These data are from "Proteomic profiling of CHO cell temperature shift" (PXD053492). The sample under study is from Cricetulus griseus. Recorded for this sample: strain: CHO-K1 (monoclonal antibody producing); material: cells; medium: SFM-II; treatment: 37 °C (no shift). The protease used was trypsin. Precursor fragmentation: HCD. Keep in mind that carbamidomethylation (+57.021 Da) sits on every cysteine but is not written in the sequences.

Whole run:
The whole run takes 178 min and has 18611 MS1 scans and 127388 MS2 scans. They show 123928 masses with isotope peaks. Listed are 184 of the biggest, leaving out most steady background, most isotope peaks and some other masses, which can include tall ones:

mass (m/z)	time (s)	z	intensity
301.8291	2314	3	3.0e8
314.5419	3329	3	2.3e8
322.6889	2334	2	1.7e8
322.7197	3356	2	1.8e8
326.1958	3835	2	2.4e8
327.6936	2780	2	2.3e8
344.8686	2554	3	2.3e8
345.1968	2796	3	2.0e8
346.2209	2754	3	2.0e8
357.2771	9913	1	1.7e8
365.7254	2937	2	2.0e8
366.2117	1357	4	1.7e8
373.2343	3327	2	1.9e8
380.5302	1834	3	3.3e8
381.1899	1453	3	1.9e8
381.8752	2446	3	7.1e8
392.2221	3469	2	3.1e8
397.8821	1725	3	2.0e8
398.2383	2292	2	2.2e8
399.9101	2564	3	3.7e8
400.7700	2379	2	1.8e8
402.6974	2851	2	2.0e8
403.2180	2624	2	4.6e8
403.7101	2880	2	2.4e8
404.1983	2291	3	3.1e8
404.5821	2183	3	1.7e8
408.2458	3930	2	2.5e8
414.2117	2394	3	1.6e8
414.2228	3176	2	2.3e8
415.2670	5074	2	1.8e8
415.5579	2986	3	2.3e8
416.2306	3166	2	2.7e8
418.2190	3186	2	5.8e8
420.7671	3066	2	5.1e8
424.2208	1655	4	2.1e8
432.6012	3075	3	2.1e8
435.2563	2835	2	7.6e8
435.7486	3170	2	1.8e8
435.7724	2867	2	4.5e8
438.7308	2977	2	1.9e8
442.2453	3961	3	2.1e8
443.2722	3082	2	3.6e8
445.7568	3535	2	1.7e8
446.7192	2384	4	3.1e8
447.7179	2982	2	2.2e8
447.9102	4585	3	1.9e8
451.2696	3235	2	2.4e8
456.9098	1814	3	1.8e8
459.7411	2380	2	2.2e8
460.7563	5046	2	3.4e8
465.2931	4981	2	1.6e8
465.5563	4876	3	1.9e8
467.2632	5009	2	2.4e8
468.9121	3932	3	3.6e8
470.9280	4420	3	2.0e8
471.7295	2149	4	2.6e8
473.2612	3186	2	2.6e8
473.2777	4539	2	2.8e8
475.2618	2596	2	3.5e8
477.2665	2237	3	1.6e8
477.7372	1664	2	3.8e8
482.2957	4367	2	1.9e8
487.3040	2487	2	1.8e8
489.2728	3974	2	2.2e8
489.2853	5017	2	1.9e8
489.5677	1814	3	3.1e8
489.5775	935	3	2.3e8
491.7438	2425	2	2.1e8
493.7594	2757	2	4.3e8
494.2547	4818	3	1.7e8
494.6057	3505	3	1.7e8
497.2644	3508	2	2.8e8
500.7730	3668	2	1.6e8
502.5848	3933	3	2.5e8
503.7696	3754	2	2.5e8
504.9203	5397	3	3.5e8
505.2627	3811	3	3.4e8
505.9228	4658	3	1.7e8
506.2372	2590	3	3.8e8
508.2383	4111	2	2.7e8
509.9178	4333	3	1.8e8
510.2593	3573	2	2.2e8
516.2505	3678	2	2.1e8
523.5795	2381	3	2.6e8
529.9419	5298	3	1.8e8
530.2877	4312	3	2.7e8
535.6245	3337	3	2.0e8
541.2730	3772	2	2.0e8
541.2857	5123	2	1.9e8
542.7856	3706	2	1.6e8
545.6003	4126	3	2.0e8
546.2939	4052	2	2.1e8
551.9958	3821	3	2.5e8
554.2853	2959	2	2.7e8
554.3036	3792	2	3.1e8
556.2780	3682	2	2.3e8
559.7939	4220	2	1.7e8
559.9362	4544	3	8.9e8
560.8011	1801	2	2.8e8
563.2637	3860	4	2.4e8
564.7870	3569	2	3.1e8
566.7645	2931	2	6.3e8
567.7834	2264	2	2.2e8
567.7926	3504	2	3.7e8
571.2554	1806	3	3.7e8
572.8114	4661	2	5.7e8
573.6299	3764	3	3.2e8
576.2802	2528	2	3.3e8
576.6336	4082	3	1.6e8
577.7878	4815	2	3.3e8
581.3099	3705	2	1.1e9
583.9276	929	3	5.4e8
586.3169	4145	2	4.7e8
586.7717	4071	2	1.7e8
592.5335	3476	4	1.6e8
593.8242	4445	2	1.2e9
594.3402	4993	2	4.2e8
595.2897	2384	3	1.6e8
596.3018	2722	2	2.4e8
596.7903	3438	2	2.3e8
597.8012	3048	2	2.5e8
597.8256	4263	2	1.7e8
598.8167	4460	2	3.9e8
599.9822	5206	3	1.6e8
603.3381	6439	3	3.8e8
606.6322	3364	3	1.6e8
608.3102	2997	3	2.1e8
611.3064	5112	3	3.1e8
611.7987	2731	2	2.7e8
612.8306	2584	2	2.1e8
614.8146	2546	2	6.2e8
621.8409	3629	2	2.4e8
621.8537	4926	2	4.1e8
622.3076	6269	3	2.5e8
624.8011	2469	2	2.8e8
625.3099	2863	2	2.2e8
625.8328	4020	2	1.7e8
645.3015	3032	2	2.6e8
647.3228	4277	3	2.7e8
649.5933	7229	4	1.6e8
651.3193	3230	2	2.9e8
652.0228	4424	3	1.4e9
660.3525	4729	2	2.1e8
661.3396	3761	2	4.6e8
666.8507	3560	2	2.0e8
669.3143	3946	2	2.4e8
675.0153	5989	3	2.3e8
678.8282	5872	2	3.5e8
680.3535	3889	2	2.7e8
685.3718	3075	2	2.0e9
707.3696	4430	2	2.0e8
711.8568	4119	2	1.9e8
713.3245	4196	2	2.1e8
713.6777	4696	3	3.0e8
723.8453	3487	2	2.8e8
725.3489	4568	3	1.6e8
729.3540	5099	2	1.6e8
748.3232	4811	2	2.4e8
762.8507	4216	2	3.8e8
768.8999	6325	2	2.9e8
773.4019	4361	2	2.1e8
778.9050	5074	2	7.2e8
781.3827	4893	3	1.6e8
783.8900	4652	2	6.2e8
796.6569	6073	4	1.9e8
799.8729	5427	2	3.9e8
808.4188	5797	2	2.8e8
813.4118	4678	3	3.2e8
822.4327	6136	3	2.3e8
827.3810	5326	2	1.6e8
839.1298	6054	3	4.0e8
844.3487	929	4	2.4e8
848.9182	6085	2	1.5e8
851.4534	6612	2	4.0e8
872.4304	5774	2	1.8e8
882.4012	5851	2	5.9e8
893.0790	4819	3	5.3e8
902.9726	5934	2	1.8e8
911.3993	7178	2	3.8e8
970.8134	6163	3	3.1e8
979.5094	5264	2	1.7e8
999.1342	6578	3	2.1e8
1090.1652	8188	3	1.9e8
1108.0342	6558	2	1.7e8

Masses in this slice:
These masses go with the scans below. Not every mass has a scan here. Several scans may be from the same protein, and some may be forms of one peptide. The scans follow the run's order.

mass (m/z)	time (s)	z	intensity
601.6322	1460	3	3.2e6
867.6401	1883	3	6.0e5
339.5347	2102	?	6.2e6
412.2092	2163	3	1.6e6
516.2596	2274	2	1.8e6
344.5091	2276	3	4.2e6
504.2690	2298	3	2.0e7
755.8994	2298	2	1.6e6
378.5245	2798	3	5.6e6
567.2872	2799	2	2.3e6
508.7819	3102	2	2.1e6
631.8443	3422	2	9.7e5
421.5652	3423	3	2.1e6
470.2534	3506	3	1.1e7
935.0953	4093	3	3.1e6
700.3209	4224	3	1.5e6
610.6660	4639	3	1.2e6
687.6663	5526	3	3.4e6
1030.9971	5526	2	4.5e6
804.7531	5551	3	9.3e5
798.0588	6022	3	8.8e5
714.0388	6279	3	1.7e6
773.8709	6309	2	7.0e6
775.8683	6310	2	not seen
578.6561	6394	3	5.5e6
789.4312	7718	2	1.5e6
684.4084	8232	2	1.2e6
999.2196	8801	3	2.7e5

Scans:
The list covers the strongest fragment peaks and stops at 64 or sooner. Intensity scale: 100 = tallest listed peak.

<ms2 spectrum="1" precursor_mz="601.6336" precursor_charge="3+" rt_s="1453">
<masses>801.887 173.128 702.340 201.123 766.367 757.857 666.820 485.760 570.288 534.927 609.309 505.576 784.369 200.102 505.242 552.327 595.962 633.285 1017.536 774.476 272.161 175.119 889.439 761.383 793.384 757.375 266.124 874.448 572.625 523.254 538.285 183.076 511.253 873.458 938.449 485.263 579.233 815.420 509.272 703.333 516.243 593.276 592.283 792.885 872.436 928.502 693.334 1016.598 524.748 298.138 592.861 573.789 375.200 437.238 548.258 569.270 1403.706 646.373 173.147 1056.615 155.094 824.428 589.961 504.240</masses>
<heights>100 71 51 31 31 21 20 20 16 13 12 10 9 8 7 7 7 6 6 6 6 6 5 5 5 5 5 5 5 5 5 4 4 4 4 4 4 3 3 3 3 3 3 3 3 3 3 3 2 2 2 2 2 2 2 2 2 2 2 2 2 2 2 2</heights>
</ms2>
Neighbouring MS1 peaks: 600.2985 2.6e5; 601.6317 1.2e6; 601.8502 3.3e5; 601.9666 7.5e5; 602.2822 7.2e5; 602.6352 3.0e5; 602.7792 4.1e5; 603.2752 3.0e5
Fragment assignments:
- 175.119: y1
- 375.200: y3
- 504.240: y4
- 633.285: y5
- 761.383: y6
- 889.439: y7
- 1017.536: y8
- 509.272: y8^2+
- 573.789: y9^2+
- 609.309: y10^2+
- 666.820: y11^2+
- 702.340: y12^2+
- 766.367: y13^2+
- 511.253: y13^3+
- 801.887: y14^2+
- 534.927: y14^3+
- 572.625: y15^3+
- 201.123: b2
- 272.161: b3
- 693.334: y12-18^2+
- 757.375: y13-18^2+
- 757.857: y13-17^2+
- 792.885: y14-18^2+
- 793.384: y14-17^2+
- 173.128: a2
- 595.962: p-17^3+
- 200.102: AQ internal
Interpretation: SLAQADAEKQKEEAER
Confidence: 0.99
Lower-ranked matches: -
Protein: Plectin (LOC113834516, A0A8C2MMF7)
Another precursor seems to contribute: VSELKEELKK (2+), giving y5 646.373, y6 774.476, b7 815.420, b8 928.502, y8 1016.598

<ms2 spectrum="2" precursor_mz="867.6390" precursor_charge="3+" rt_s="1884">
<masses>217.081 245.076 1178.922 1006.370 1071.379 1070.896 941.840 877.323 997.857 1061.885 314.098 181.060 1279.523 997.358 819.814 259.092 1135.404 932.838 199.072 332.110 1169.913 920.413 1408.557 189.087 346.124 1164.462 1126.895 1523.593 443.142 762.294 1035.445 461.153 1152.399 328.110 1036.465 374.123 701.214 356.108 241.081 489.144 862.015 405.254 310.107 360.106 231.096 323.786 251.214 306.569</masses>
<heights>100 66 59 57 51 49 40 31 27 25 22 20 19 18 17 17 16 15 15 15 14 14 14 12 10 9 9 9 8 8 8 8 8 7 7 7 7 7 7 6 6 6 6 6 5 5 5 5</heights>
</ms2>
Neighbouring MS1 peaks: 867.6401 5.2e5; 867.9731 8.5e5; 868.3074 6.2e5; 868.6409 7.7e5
Fragment assignments:
- 920.413: y7
- 1035.445: y8
- 1279.523: y10
- 1408.557: y11
- 1523.593: y12
- 762.294: y12^2+
- 819.814: y13^2+
- 877.323: y14^2+
- 941.840: y15^2+
- 1006.370: y16^2+
- 1070.896: y17^2+
- 1135.404: y18^2+
- 1178.922: y19^2+
- 245.076: b2
- 332.110: b3
- 461.153: b4
- 932.838: y15-18^2+
- 997.358: y16-18^2+
- 997.857: y16-17^2+
- 1061.885: y17-18^2+
- 1126.895: y18-17^2+
- 1169.913: y19-18^2+
- 314.098: b3-18
- 443.142: b4-18
- 701.214: b6-18
- 217.081: a2
- 231.096: EE-28 internal
- 241.081: EE-18 internal
- 259.092: EE internal
- 346.124: ESE internal
- 360.106: EDD internal
- 489.144: EEDD internal
Interpretation: DESEEEEDDDEDEDEEEEKEK
Confidence: 0.99
Lower-ranked matches: -
Protein: Protein DEK (A0A8C2LGP8)

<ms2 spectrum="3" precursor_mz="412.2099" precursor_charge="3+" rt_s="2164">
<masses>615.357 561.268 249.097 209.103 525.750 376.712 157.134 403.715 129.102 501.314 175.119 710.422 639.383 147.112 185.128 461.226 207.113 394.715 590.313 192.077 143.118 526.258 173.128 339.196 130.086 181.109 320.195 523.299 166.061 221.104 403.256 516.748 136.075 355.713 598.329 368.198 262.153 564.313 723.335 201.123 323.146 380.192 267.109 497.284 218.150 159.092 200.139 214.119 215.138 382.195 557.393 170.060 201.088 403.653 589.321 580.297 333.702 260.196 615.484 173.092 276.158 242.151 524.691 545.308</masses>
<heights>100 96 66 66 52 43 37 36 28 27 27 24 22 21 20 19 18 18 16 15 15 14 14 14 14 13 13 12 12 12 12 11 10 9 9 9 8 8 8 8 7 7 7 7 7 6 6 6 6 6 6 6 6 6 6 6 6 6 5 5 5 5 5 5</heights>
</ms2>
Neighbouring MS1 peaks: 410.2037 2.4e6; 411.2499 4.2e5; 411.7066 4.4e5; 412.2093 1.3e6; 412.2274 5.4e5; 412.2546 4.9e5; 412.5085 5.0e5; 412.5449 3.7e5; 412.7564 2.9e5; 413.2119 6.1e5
Fragment assignments:
- 175.119: y1
- 339.196: y5^2+
- 403.715: y6^2+
- 461.226: y7^2+
- 525.750: y8^2+
- 561.268: y9^2+
- 185.128: b2
- 589.321: y4-17
- 394.715: y6-18^2+
- 516.748: y8-18^2+
- 157.134: a2
Interpretation: LAEDEAFQRR
Confidence: 0.99
Lower-ranked matches: -
Protein: Plectin (LOC113834516, A0A8C2MMF7)

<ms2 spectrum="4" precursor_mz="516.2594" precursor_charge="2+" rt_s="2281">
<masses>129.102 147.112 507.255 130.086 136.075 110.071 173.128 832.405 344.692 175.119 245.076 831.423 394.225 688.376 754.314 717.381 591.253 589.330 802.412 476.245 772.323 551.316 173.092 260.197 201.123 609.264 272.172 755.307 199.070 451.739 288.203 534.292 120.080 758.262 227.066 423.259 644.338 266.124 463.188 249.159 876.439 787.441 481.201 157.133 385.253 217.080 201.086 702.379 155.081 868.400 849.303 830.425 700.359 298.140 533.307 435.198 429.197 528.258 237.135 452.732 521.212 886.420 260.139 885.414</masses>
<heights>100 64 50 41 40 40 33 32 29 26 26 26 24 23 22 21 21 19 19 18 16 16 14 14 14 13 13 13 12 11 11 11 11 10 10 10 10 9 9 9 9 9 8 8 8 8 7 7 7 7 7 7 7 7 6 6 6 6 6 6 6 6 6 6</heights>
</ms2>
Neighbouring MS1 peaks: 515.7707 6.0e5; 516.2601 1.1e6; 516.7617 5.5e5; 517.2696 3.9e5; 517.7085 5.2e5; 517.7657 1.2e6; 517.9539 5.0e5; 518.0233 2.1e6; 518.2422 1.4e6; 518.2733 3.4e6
Fragment assignments:
- 147.112: y1
- 260.197: y2
- 423.259: y3
- 551.316: y4
- 688.376: y5
- 344.692: y5^2+
- 787.441: y6
- 394.225: y6^2+
- 451.739: y7^2+
- 245.076: b2
- 481.201: b4
- 609.264: b5
- 772.323: b6
- 885.414: b7
- 129.102: y1-18
- 130.086: y1-17
- 533.307: y4-18
- 534.292: y4-17
- 227.066: b2-18
- 463.188: b4-18
- 591.253: b5-18
- 754.314: b6-18
- 217.080: a2
- 507.255: p-18^2+
- 237.135: VH internal
- 266.124: HQ internal
- 528.258: VHQY internal
- 110.071: imm(H)
- 136.075: imm(Y)
- 886.420: b7 M+1
Interpretation: EDVHQYLK
Confidence: 0.99
Lower-ranked matches: -
Protein: Plectin (LOC113834516, A0A8C2MMF7)

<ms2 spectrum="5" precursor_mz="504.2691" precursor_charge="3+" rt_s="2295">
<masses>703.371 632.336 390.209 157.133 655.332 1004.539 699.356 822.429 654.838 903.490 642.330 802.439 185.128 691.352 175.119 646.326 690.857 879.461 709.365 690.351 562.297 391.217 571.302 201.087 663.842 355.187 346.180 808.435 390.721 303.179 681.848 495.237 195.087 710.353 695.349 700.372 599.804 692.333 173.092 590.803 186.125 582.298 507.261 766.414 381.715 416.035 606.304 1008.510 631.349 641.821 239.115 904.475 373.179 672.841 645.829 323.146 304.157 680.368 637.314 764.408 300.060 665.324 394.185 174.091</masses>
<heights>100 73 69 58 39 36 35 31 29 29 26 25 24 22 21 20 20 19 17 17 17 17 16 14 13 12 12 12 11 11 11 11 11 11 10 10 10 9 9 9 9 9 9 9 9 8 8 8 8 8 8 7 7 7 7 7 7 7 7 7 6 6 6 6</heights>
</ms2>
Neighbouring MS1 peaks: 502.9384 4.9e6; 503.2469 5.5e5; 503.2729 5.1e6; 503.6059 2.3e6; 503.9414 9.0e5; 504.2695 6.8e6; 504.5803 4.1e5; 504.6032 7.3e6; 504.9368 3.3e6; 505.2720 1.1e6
Fragment assignments:
- 175.119: y1
- 303.179: y2
- 390.209: y3
- 632.336: y5
- 703.371: y6
- 802.439: y7
- 903.490: y8
- 1004.539: y9
- 571.302: y10^2+
- 599.804: y11^2+
- 663.842: y12^2+
- 699.356: y13^2+
- 185.128: b2
- 507.261: b5
- 709.365: b7
- 355.187: b7^2+
- 808.435: b8
- 879.461: b9
- 1008.510: b10
- 373.179: y3-17
- 562.297: y10-18^2+
- 590.803: y11-18^2+
- 654.838: y12-18^2+
- 655.332: y12-17^2+
- 690.351: y13-18^2+
- 690.857: y13-17^2+
- 691.352: b7-18
- 692.333: b7-17
- 346.180: b7-18^2+
- 157.133: a2
- 173.092: AE-28 internal
- 195.087: GH internal
- 201.087: AE internal
- 239.115: HT internal
- 323.146: QGH internal
- 394.185: AQGH internal
Interpretation: LAQGHTTVAELSQR
Confidence: 0.99
Lower-ranked matches: -
Protein: Plectin (LOC113834516, A0A8C2MMF7)

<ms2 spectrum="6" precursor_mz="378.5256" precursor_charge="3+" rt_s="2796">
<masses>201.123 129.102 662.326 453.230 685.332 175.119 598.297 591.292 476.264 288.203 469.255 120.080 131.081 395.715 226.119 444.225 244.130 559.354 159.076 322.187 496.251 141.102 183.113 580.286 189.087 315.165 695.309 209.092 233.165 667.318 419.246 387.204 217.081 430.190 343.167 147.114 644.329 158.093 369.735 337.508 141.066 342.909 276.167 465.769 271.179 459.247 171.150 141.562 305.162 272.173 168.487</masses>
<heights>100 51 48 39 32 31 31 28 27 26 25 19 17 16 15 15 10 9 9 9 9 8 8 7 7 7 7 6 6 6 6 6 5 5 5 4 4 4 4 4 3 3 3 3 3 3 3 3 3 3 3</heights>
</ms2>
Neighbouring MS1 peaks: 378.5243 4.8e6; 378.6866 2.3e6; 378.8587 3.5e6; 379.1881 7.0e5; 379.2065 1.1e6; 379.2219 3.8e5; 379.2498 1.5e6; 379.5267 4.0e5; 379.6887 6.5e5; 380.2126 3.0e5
Fragment assignments:
- 175.119: y1
- 288.203: y2
- 419.246: y3
- 476.264: y4
- 591.292: y5
- 662.326: y6
- 395.715: y7^2+
- 453.230: y8^2+
- 158.093: y1-17
- 271.179: y2-17
- 387.204: y7-17^2+
- 444.225: y8-18^2+
- 201.123: a2
- 244.130: DK internal
- 315.165: DKA internal
- 430.190: DKAD internal
Interpretation: DLDKADGMIR
Confidence: 0.99
Lower-ranked matches: -
Protein: Plectin (LOC113834516, A0A8C2MMF7)

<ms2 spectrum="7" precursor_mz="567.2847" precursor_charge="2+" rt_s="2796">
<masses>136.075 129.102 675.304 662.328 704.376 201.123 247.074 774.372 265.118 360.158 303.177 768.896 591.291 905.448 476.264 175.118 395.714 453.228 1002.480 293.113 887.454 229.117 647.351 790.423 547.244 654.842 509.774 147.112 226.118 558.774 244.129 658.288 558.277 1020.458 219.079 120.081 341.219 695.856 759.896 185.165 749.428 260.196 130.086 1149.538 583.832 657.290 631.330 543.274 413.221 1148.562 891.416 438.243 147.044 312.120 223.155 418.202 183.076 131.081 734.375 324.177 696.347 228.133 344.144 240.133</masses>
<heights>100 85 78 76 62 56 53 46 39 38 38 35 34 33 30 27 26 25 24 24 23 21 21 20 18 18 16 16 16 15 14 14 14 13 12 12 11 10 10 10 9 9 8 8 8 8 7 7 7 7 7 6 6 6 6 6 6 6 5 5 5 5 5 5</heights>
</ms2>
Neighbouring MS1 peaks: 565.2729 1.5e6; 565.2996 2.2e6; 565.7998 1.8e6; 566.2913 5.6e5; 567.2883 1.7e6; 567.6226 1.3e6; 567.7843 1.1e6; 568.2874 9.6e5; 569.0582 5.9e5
Same neutral mass as scan 6, at another charge and at about the same time. Shared peaks include scan 6's y1, y4, y5, y6, y7^2+ and y8^2+.
Fragment assignments:
- 175.118: y1
- 476.264: y4
- 591.291: y5
- 662.328: y6
- 790.423: y7
- 395.714: y7^2+
- 905.448: y8
- 453.228: y8^2+
- 509.774: y9^2+
- 229.117: b2
- 344.144: b3
- 543.274: b5
- 201.123: a2
- 558.277: p-18^2+
- 558.774: p-17^2+
Interpretation: DLDKADGMIR
Confidence: 0.99
Lower-ranked matches: -
Protein: Plectin (LOC113834516, A0A8C2MMF7)

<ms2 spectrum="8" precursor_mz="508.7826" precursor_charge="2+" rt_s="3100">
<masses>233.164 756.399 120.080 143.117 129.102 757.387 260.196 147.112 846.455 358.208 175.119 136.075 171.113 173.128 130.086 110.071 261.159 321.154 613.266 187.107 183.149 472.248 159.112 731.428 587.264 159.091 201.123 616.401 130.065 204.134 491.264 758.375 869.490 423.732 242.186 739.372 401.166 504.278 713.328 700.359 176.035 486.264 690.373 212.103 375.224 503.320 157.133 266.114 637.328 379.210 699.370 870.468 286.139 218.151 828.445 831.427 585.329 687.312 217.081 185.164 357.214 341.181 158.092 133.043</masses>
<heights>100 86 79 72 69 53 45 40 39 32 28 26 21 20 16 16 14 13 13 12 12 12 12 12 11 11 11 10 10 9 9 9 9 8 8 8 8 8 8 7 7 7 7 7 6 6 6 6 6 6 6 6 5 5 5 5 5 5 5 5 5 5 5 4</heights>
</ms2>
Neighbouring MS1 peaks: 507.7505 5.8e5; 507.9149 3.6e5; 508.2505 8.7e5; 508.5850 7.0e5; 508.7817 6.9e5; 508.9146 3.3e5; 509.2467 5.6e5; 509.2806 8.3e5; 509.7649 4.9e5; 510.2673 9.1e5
Fragment assignments:
- 147.112: y1
- 260.196: y2
- 375.224: y3
- 503.320: y4
- 616.401: y5
- 731.428: y6
- 846.455: y7
- 423.732: y7^2+
- 171.113: b2
- 286.139: b3
- 401.166: b4
- 129.102: y1-18
- 130.086: y1-17
- 242.186: y2-18
- 357.214: y3-18
- 828.445: y7-18
- 143.117: a2
Interpretation: GLDDIKDLK
Confidence: 0.99
Lower-ranked matches: -
Protein: RNA helicase (Mov10, A0A8C2LZL3)

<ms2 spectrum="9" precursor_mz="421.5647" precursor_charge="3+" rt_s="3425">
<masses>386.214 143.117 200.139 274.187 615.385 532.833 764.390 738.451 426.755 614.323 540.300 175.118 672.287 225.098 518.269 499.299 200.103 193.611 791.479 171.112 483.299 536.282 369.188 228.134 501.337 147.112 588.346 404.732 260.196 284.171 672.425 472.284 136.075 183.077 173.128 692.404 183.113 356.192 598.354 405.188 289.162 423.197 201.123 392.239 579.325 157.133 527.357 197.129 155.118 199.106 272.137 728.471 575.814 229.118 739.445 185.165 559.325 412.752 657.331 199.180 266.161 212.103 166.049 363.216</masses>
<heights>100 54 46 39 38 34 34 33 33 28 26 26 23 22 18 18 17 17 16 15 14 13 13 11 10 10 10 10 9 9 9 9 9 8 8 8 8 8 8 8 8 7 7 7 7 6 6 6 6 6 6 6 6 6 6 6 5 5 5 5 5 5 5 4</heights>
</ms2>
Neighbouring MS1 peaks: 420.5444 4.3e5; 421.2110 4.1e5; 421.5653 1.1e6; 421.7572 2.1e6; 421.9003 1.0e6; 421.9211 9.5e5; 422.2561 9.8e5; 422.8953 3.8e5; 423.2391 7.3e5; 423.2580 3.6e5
Fragment assignments:
- 175.118: y1
- 289.162: y2
- 386.214: y3
- 193.611: y3^2+
- 499.299: y4
- 614.323: y5
- 225.098: b2
- 423.197: b4
- 212.103: b4^2+
- 536.282: b5
- 764.390: b7
- 272.137: y2-17
- 369.188: y3-17
- 579.325: y10-18^2+
- 405.188: b4-18
- 518.269: b5-18
- 540.300: PTILD internal
Interpretation: SHPTILDIPNR
Confidence: 0.99
Lower-ranked matches: -
Protein: RNA helicase (Mov10, A0A8C2LZL3)

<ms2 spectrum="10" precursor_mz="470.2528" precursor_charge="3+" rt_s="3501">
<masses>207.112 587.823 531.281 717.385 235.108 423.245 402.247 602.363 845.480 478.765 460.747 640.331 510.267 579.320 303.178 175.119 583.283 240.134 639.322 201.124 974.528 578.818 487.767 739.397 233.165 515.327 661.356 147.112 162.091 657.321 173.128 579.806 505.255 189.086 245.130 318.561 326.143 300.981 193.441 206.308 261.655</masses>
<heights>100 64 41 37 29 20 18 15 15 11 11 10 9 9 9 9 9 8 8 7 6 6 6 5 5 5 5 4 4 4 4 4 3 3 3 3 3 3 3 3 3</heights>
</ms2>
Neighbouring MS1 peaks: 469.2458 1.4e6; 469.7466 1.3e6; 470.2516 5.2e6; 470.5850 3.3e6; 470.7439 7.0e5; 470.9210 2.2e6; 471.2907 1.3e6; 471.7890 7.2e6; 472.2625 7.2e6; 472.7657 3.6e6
Fragment assignments:
- 175.119: y1
- 303.178: y2
- 402.247: y3
- 515.327: y4
- 602.363: y5
- 717.385: y6
- 845.480: y7
- 423.245: y7^2+
- 974.528: y8
- 487.767: y8^2+
- 531.281: y9^2+
- 587.823: y10^2+
- 661.356: y11^2+
- 235.108: b2
- 478.765: y8-18^2+
- 578.818: y10-18^2+
- 579.320: y10-17^2+
- 207.112: a2
- 173.128: LS-28 internal
- 201.124: LS internal
Interpretation: SFLSEKDSLVQR
Confidence: 0.99
Lower-ranked matches: -
Protein: Plectin (LOC113834516, A0A8C2MMF7)

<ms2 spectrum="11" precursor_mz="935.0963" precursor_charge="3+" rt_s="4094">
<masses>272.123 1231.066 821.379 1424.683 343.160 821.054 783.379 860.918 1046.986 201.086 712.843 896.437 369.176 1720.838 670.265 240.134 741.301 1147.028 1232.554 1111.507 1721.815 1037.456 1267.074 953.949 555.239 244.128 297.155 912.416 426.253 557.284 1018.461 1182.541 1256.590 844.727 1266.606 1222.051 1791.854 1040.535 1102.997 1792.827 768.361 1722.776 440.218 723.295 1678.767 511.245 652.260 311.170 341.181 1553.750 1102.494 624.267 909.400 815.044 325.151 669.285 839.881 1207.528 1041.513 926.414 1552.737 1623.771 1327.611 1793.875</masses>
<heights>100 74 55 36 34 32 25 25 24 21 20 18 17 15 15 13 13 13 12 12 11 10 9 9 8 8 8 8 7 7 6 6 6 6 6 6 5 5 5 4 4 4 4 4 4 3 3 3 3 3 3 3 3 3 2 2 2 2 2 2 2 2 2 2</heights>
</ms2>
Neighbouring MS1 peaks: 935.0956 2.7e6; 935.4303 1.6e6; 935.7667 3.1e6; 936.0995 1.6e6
Fragment assignments:
- 426.253: y4
- 557.284: y5
- 783.379: y7
- 912.416: y8
- 1040.535: y9
- 1256.590: y11
- 1327.611: y12
- 1424.683: y13
- 712.843: y13^2+
- 1552.737: y14
- 1623.771: y15
- 1720.838: y16
- 860.918: y16^2+
- 1791.854: y17
- 896.437: y17^2+
- 953.949: y18^2+
- 1018.461: y19^2+
- 1046.986: y20^2+
- 1111.507: y21^2+
- 1147.028: y22^2+
- 1182.541: y23^2+
- 1231.066: y24^2+
- 1266.606: y25^2+
- 844.727: y25^3+
- 201.086: b2
- 272.123: b3
- 343.160: b4
- 440.218: b5
- 511.245: b6
- 768.361: b9
- 1102.494: y21-18^2+
- 1102.997: y21-17^2+
- 1222.051: y24-18^2+
- 325.151: b4-18
- 244.128: a3
- 240.134: AAP internal
- 297.155: PAQ internal
- 311.170: AAAP internal
- 369.176: PAAE internal
- 555.239: PAAEGE internal
- 1553.750: y14 M+1
Interpretation: [+42.0106]-SAAAPAAEGEDAPAQPASEKEPEMPGPR
Confidence: 0.99
Lower-ranked matches: -
Protein: Protein DEK (A0A8C2LGP8)

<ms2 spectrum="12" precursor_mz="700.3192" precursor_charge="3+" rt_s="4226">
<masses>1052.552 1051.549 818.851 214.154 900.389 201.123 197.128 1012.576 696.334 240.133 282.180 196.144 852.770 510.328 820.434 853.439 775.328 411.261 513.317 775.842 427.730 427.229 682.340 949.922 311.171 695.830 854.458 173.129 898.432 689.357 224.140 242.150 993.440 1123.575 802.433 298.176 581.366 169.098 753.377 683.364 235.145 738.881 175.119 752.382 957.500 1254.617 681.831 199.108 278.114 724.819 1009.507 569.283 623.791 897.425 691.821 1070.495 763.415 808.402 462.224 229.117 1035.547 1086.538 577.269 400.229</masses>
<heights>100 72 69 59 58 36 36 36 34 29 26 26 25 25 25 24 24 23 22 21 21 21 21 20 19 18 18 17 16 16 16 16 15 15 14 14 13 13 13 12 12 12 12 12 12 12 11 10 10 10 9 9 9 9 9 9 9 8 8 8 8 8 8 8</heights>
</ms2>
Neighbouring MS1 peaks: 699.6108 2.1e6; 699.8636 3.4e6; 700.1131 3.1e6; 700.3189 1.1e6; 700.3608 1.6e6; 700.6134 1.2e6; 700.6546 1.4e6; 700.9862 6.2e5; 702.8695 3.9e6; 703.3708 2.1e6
Fragment assignments:
- 175.119: y1
- 763.415: y7
- 820.434: y8
- 957.500: y9
- 1086.538: y10
- 623.791: y11^2+
- 724.819: y13^2+
- 818.851: y15^2+
- 900.389: y16^2+
- 949.922: y17^2+
- 993.440: y18^2+
- 201.123: b2
- 802.433: y8-18
- 282.180: b3-18
- 173.129: a2
Interpretation: LSVYSTSDCEHGMASVISR
Confidence: 0.99
Lower-ranked matches: -
Protein: Gamma-tubulin complex component (Tubgcp2, A0A8C2LCP4)

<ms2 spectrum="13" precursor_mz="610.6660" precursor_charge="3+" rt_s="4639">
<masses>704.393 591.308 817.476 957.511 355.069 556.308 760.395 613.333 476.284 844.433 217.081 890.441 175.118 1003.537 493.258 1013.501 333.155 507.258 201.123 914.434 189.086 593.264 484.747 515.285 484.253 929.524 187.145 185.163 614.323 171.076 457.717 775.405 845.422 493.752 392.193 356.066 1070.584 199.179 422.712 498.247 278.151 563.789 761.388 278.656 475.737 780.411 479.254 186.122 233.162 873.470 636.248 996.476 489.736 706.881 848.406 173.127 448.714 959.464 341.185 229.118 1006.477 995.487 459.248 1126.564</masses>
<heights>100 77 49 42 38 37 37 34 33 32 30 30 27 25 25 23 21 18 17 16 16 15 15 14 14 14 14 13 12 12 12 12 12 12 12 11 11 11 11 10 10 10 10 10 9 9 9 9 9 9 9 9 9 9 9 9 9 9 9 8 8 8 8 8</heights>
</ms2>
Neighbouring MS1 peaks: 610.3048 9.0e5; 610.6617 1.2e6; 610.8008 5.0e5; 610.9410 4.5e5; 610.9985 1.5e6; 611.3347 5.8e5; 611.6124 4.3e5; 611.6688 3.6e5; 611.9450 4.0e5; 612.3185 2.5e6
Fragment assignments:
- 459.248: y5
- 556.308: y6
- 278.656: y6^2+
- 613.333: y7
- 760.395: y8
- 873.470: y9
- 341.185: b7^2+
- 844.433: b8
- 422.712: b8^2+
- 957.511: b9
- 479.254: b9^2+
- 1070.584: b10
- 186.122: y2-18
Interpretation: GTTRPAPYIIFGPPGTGK
Confidence: 0.90
Lower-ranked matches: -
Protein: RNA helicase (Mov10, A0A8C2LZL3)
Another precursor seems to contribute: EKIHEYNVLLDTLSR (3+), giving y1 175.118, y5 591.308, y6 704.393, y7 817.476, b7 914.434, b8 1013.501

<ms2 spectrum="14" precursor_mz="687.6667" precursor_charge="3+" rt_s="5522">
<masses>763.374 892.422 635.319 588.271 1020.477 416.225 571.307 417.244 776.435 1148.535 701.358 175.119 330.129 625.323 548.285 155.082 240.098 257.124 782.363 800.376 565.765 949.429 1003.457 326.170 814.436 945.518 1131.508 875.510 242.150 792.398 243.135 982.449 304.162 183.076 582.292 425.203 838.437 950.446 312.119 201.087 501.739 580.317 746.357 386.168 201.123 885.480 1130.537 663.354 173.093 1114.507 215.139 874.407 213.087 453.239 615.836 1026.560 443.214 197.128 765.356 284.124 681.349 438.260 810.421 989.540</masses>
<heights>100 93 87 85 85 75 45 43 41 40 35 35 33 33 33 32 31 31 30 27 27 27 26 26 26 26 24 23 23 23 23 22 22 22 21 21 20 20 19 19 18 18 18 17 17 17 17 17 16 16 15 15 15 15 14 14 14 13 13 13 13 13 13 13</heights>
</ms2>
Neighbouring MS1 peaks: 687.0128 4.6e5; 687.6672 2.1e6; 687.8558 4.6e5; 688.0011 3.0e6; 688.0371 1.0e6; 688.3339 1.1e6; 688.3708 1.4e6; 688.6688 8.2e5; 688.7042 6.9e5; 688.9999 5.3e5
Fragment assignments:
- 175.119: y1
- 304.162: y2
- 417.244: y3
- 548.285: y4
- 635.319: y5
- 763.374: y6
- 892.422: y7
- 1020.477: y8
- 1148.535: y9
- 201.087: b2
- 330.129: b3
- 443.214: b4
- 800.376: b7
- 746.357: y6-17
- 874.407: y7-18
- 1003.457: y8-17
- 501.739: y8-18^2+
- 1130.537: y9-18
- 1131.508: y9-17
- 565.765: y9-18^2+
- 183.076: b2-18
- 312.119: b3-18
- 425.203: b4-18
- 782.363: b7-18
- 173.093: a2
- 197.128: TL-18 internal
- 215.139: TL internal
- 242.150: LQ internal
- 243.135: EL internal
- 257.124: QQ internal
- 386.168: QQE internal
Interpretation: EAELQQTLQQEQSMLER
Confidence: 0.99
Lower-ranked matches: -
Protein: Plectin (LOC113834516, A0A8C2MMF7)
Another precursor seems to contribute: AGHNVIALVGGSTALLGDPSGR (3+), giving y4 416.225, y6 588.271, b7 663.354, y7 701.358, b8 776.435, y8 814.436, b9 875.510, y9 885.480

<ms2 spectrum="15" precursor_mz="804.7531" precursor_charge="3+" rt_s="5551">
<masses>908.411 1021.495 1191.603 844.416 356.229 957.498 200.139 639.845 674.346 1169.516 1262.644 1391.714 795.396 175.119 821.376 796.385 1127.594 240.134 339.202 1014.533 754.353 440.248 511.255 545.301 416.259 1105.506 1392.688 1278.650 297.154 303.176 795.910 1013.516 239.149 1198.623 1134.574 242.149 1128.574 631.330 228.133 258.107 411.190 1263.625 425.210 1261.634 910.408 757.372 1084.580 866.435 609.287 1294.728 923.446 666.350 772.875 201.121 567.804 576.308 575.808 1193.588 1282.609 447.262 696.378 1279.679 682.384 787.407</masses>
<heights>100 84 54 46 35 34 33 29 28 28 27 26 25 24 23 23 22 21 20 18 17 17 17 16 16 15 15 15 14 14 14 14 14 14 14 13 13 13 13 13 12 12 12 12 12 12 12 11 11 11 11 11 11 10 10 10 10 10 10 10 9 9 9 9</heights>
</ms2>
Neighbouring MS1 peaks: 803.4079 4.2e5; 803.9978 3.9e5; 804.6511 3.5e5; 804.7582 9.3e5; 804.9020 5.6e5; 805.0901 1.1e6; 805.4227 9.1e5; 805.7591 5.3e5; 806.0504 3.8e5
Fragment assignments:
- 175.119: y1
- 303.176: y2
- 416.259: y3
- 545.301: y4
- 674.346: y5
- 821.376: y6
- 411.190: y6^2+
- 908.411: y7
- 1021.495: y8
- 511.255: y8^2+
- 1134.574: y9
- 567.804: y9^2+
- 1191.603: y10
- 1262.644: y11
- 356.229: b3
- 447.262: b8^2+
- 575.808: b10^2+
- 639.845: b12^2+
- 696.378: b13^2+
- 844.416: y7-64
- 957.498: y8-64
- 1127.594: y10-64
- 239.149: b2-18
- 240.134: b2-17
- 339.202: b3-17
- 1261.634: b12-17
- 631.330: b12-17^2+
- 201.121: LS internal
- 242.149: QL internal
- 258.107: QE internal
- 297.154: PAQ internal
- 425.210: PAQQ internal
- 666.350: PAQQLQ internal
- 576.308: b10^2+ M+1
Interpretation: QKVPAQQLQEAGILSM[+15.9949]EELQR
Confidence: 0.99
Lower-ranked matches: -
Protein: Plectin (LOC113834516, A0A8C2MMF7)

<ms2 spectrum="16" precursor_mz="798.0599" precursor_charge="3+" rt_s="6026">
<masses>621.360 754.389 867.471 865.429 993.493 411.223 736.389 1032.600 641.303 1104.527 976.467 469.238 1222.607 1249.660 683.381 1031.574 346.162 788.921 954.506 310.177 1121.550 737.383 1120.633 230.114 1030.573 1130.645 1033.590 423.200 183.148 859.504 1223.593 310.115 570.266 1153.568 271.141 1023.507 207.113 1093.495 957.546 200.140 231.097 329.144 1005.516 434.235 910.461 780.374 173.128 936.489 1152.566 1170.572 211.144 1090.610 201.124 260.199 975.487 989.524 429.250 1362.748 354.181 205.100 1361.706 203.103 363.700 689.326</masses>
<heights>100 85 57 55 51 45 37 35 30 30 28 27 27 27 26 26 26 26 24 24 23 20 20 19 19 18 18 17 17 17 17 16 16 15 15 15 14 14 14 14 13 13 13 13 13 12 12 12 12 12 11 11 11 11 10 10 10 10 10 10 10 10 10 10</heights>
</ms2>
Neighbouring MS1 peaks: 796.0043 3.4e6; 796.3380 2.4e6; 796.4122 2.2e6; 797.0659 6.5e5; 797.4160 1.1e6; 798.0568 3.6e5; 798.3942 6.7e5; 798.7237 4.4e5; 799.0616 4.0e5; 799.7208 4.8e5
Fragment assignments:
- 310.177: y2
- 411.223: y3
- 621.360: y5
- 736.389: y6
- 865.429: y7
- 993.493: y8
- 1121.550: y9
- 1222.607: y10
- 310.115: b3
- 423.200: b4
- 570.266: b5
- 641.303: b6
- 754.389: b7
- 867.471: b8
- 434.235: b8^2+
- 954.506: b9
- 1170.572: b11
- 975.487: y8-18
- 976.467: y8-17
- 1104.527: y9-17
- 936.489: b9-18
- 1152.566: b11-18
- 173.128: LS-28 internal
- 183.148: PI-28 internal
- 201.124: LS internal
- 203.103: ET-28 internal
- 211.144: PI internal
- 230.114: TQ internal
- 231.097: ET internal
- 1153.568: b11-18 M+1
Interpretation: GDHLFALLSSETQQEDPITYK
Confidence: 0.99
Lower-ranked matches: -
Protein: RNA helicase (Mov10, A0A8C2LZL3)

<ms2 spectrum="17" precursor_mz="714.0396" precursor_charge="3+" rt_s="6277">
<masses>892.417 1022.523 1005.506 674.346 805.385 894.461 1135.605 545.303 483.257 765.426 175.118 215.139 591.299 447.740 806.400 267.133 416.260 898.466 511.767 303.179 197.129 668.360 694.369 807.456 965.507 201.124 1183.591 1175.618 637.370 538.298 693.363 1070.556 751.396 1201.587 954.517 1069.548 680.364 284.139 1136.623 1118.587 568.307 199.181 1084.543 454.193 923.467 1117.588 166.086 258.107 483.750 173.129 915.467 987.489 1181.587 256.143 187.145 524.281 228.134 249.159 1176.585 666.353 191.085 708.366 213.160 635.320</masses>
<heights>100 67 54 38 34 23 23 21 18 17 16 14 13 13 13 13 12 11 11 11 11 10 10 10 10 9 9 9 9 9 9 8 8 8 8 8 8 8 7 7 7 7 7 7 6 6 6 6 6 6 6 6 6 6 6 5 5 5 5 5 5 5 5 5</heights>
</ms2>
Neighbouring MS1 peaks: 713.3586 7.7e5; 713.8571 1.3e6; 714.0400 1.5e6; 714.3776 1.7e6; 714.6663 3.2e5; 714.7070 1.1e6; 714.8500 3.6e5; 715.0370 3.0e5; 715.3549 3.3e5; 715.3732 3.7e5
Compared with scan 15, this peptide measures about 272.14 Da lighter. Recurring here: scan 15's y1, y2, y3, y4 and y5.
Fragment assignments:
- 175.118: y1
- 303.179: y2
- 416.260: y3
- 545.303: y4
- 674.346: y5
- 805.385: y6
- 892.417: y7
- 1005.506: y8
- 1118.587: y9
- 1175.618: y10
- 197.129: b2
- 524.281: b5
- 637.370: b6
- 765.426: b7
- 894.461: b8
- 965.507: b9
- 1022.523: b10
- 1135.605: b11
- 987.489: y8-18
- 1117.588: b11-18
- 708.366: p-17^3+
- 1070.556: p^2+
- 173.129: LS-28 internal
- 201.124: LS internal
- 258.107: QE internal
- 538.298: PAQQL internal
- 666.353: PAQQLQ internal
Interpretation: VPAQQLQEAGILSMEELQR
Confidence: 0.95
Lower-ranked matches: -
Protein: Plectin (LOC113834516, A0A8C2MMF7)

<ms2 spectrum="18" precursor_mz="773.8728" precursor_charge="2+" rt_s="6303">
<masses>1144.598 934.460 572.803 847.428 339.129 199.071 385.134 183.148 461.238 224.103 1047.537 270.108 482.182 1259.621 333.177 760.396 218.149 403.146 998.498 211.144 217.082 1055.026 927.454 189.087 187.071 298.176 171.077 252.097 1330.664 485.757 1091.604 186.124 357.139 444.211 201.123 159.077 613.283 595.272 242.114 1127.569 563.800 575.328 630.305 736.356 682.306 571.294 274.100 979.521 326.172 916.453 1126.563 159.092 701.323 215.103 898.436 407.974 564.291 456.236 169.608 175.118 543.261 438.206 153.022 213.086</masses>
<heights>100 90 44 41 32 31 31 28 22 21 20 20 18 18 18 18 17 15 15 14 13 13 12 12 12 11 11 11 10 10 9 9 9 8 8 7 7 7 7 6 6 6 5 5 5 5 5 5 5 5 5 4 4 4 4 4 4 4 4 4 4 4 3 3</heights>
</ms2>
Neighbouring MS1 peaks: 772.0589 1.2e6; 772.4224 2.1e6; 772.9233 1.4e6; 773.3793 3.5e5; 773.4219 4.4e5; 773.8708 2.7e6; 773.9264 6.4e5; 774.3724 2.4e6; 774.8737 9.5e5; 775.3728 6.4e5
Fragment assignments:
- 218.149: y2
- 333.177: y3
- 461.238: y4
- 760.396: y6
- 847.428: y7
- 934.460: y8
- 1047.537: y9
- 1144.598: y10
- 572.803: y10^2+
- 1259.621: y11
- 1330.664: y12
- 217.082: b2
- 403.146: b4
- 613.283: b6
- 201.123: y2-17
- 444.211: y4-17
- 916.453: y8-18
- 1127.569: y10-17
- 563.800: y10-18^2+
- 564.291: y10-17^2+
- 199.071: b2-18
- 270.108: b3-18
- 385.134: b4-18
- 482.182: b5-18
- 595.272: b6-18
- 682.306: b7-18
- 189.087: a2
- 159.077: SA internal
- 183.148: PL-28 internal
- 187.071: AD internal
- 211.144: PL internal
- 213.086: DP internal
- 298.176: PLS internal
- 326.172: DPL internal
- 159.092: imm(W)
Interpretation: ESADPLSSWLQDAK
Confidence: 0.99
Lower-ranked matches: -
Protein: Plectin (LOC113834516, A0A8C2MMF7)

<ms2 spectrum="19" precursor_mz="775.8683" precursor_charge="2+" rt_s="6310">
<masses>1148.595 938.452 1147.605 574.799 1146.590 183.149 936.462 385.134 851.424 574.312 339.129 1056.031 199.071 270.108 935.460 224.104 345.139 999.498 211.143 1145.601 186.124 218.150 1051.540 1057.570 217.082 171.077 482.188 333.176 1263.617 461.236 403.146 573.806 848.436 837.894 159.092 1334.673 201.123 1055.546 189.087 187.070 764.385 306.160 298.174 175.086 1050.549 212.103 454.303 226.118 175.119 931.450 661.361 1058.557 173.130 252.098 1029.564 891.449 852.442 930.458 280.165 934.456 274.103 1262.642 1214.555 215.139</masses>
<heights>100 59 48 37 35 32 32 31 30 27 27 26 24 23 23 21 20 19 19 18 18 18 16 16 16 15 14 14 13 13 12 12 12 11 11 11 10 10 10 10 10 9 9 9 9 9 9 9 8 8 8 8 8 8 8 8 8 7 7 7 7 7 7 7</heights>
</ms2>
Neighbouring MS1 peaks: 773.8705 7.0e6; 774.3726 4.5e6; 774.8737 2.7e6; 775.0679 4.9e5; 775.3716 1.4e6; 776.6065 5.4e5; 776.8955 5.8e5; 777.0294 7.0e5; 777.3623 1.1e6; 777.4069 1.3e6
Against scan 18, the neutral mass is about 3.99 Da heavier. Recurring here: scan 18's b2, b4, y2, y3 and y4. Shifted by that mass: scan 18's y6 to 764.385, y7 to 851.424, y8 to 938.452, y9 to 1051.540, y10 to 1148.595.
Fragment assignments:
- 218.150: y2
- 333.176: y3
- 461.236: y4
- 574.312: y5
- 764.385: y6
- 851.424: y7
- 938.452: y8
- 1051.540: y9
- 1148.595: y10
- 574.799: y10^2+
- 1263.617: y11
- 217.082: b2
- 403.146: b4
- 201.123: y2-17
- 199.071: b2-18
- 270.108: b3-18
- 385.134: b4-18
- 482.188: b5-18
- 189.087: a2
- 183.149: PL-28 internal
- 187.070: AD internal
- 211.143: PL internal
- 274.103: SAD internal
- 280.165: PLS-18 internal
- 298.174: PLS internal
- 159.092: imm(W)
Interpretation: ESADPLSSW[+3.9949]LQDAK
Confidence: 0.90
Lower-ranked matches: -
Protein: Plectin (LOC113834516, A0A8C2MMF7)

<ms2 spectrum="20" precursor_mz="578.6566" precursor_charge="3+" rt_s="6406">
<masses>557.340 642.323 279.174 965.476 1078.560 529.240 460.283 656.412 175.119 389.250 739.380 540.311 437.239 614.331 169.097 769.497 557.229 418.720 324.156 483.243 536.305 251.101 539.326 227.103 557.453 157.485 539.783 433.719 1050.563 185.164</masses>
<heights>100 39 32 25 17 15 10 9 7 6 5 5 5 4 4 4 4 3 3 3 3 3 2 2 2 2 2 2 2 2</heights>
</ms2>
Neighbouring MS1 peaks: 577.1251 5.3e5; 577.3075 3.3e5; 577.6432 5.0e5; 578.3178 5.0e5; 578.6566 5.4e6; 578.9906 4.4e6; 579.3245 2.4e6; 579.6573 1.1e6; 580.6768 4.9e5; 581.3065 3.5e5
Fragment assignments:
- 175.119: y1
- 389.250: y3
- 460.283: y4
- 557.340: y5
- 279.174: y5^2+
- 656.412: y6
- 769.497: y7
- 529.240: b4
- 642.323: b5
- 739.380: b6
- 418.720: b7^2+
- 965.476: b8
- 483.243: b8^2+
- 1078.560: b9
- 539.783: b9^2+
- 539.326: y5-18
- 540.311: y5-17
- 251.101: a2
- 614.331: a5
- 1050.563: a9
- 169.097: PA internal
- 227.103: PE internal
- 324.156: PPE internal
- 437.239: LPPE internal
- 536.305: PPEIV internal
Interpretation: DYLHLPPEIVPATLR
Confidence: 0.99
Lower-ranked matches: -
Protein: Small ribosomal subunit protein eS10 (Rps10, A0A3L7IM84)

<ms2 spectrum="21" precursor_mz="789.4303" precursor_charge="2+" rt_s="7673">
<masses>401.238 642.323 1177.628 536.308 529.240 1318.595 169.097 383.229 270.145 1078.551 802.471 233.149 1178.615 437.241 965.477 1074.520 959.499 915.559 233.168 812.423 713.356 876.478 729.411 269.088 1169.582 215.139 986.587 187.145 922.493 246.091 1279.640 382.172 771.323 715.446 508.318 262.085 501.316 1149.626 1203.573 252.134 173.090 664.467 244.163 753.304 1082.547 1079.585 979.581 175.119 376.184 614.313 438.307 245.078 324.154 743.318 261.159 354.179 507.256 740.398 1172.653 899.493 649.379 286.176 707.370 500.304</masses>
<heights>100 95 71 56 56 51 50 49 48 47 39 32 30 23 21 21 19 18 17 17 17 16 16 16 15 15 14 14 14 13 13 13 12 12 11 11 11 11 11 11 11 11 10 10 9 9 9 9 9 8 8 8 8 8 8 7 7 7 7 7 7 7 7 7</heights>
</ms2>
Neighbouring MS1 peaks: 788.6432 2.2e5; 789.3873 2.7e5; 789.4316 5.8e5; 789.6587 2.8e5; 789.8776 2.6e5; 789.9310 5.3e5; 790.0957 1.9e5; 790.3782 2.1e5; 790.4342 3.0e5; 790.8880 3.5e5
Against scan 20, the neutral mass is about 156.10 Da lighter. Recurring here: scan 20's b4, b5, b8 and b9. Moved by the same mass: that scan's y3 to 233.149 (y2 here), y5 to 401.238 (y4 here), y6 to 500.304 (y5 here).
Fragment assignments:
- 233.149: y2
- 401.238: y4
- 500.304: y5
- 529.240: b4
- 642.323: b5
- 965.477: b8
- 1078.551: b9
- 1177.628: b10
- 215.139: y2-18
- 286.176: y3-18
- 383.229: y4-18
- 1149.626: a10
- 252.134: PAT-18 internal
- 270.145: PAT internal
- 324.154: PPE internal
- 437.241: LPPE internal
- 536.308: PPEIV internal
Interpretation: DYLHLPPEIVPATL
Confidence: 0.90
Lower-ranked matches: -
Protein: Small ribosomal subunit protein eS10 (Rps10, A0A3L7IM84)

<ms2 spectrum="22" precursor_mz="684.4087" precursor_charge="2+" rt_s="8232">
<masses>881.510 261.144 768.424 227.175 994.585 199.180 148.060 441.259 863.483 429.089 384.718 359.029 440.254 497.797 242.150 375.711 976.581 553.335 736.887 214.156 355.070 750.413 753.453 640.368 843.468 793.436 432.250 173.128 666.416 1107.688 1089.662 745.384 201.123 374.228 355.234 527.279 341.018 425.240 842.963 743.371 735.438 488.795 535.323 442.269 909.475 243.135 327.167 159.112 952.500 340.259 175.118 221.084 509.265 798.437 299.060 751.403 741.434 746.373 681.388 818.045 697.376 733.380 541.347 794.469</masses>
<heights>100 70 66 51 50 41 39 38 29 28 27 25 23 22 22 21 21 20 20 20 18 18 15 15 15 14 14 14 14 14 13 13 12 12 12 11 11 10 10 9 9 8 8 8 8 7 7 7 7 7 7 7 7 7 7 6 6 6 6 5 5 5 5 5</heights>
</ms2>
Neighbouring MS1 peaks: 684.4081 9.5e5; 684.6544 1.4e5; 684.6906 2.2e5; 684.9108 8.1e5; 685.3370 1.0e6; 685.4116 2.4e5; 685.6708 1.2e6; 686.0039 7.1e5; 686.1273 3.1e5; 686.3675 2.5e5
Fragment assignments:
- 148.060: y1
- 261.144: y2
- 374.228: y3
- 242.150: b2
- 355.234: b3
- 442.269: b4
- 768.424: b8
- 881.510: b9
- 994.585: b10
- 243.135: y2-18
- 425.240: b4-17
- 750.413: b8-18
- 751.403: b8-17
- 976.581: b10-18
- 1089.662: b11-18
- 214.156: a2
- 173.128: LS-28 internal
- 199.180: LL-28 internal
- 201.123: LS internal
- 227.175: LL internal
- 327.167: PGTA internal
- 340.259: LIL internal
- 553.335: PGTALI internal
Interpretation: QLLSPGTALILLE
Confidence: 0.99
Lower-ranked matches: -
Protein: Plectin (LOC113834516, A0A8C2MMF7)

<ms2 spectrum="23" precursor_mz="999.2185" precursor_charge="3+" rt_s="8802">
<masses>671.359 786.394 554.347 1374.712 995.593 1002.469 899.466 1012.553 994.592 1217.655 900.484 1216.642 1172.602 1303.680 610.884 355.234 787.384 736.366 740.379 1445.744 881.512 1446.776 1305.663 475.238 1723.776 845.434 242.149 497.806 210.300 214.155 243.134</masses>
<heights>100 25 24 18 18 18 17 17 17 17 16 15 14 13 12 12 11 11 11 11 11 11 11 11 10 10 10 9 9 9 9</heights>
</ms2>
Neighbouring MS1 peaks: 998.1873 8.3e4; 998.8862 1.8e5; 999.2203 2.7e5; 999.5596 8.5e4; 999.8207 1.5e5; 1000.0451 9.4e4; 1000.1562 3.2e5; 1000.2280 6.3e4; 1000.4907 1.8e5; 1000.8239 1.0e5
Fragment assignments:
- 475.238: y3
- 671.359: y5
- 786.394: y6
- 899.466: y7
- 1012.553: y8
- 1216.642: y10
- 1303.680: y11
- 1374.712: y12
- 1445.744: y13
- 242.149: b2
- 355.234: b3
- 881.512: b9
- 994.592: b10
- 214.155: a2
- 243.134: LE internal
- 995.593: b10 M+1
- 1217.655: y10 M+1
Interpretation: QLLSPGTALILLEAQAASGFLLDPVWNR picked at isotope +2
Confidence: 0.90
Lower-ranked matches: -
Protein: Plectin (LOC113834516, A0A8C2MMF7)

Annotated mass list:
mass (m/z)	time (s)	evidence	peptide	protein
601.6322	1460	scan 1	SLAQADAEKQKEEAER	Plectin (A0A8C2MMF7)
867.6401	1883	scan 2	DESEEEEDDDEDEDEEEEKEK	Protein DEK (A0A8C2LGP8)
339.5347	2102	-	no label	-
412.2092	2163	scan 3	LAEDEAFQRR	Plectin (A0A8C2MMF7)
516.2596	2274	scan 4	EDVHQYLK	Plectin (A0A8C2MMF7)
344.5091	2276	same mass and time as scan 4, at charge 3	EDVHQYLK	Plectin (A0A8C2MMF7)
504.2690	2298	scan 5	LAQGHTTVAELSQR	Plectin (A0A8C2MMF7)
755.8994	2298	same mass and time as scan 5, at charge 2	LAQGHTTVAELSQR	Plectin (A0A8C2MMF7)
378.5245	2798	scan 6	DLDKADGMIR	Plectin (A0A8C2MMF7)
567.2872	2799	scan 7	DLDKADGMIR	Plectin (A0A8C2MMF7)
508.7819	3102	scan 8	GLDDIKDLK	Mov10
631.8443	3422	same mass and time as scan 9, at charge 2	SHPTILDIPNR	Mov10
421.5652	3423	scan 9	SHPTILDIPNR	Mov10
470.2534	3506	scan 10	SFLSEKDSLVQR	Plectin (A0A8C2MMF7)
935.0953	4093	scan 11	[+42.0106]-SAAAPAAEGEDAPAQPASEKEPEMPGPR	Protein DEK (A0A8C2LGP8)
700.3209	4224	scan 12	LSVYSTSDCEHGMASVISR	Tubgcp2
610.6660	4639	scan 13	GTTRPAPYIIFGPPGTGK	Mov10
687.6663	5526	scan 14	EAELQQTLQQEQSMLER	Plectin (A0A8C2MMF7)
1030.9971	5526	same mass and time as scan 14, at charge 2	EAELQQTLQQEQSMLER	Plectin (A0A8C2MMF7)
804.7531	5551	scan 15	QKVPAQQLQEAGILSM[+15.9949]EELQR	Plectin (A0A8C2MMF7)
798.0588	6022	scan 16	GDHLFALLSSETQQEDPITYK	Mov10
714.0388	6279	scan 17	VPAQQLQEAGILSMEELQR	Plectin (A0A8C2MMF7)
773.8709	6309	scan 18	ESADPLSSWLQDAK	Plectin (A0A8C2MMF7)
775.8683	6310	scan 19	ESADPLSSW[+3.9949]LQDAK	Plectin (A0A8C2MMF7)
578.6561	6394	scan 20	DYLHLPPEIVPATLR	Rps10
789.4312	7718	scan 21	DYLHLPPEIVPATL	Rps10
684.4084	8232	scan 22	QLLSPGTALILLE	Plectin (A0A8C2MMF7)
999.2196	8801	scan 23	QLLSPGTALILLEAQAASGFLLDPVWNR picked at isotope +2	Plectin (A0A8C2MMF7)

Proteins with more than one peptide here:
- Scans 1, 3, 4, 5, 6, 7, 10, 14, 15, 17, 18, 19, 22 and 23: 12 peptides of Plectin (LOC113834516, A0A8C2MMF7). These scans cover residues 589-598, 1359-1372, 1801-1816, 2014-2023, 2207-2223, 2639-2650, 2796-2838 and 2864-2891 of its 4692 residues.
- Scans 2 and 11: 2 peptides of Protein DEK (A0A8C2LGP8). These scans cover residues 2-50 of its 385 residues.
- Scans 8, 9, 13 and 16: 4 peptides of RNA helicase (Mov10, A0A8C2LZL3). These scans cover residues 395-415, 514-531, 735-745 and 854-862 of its 1004 residues.
- Scans 20 and 21: 2 peptides of Small ribosomal subunit protein eS10 (Rps10, A0A3L7IM84). These scans cover residues 81-95 of its 165 residues.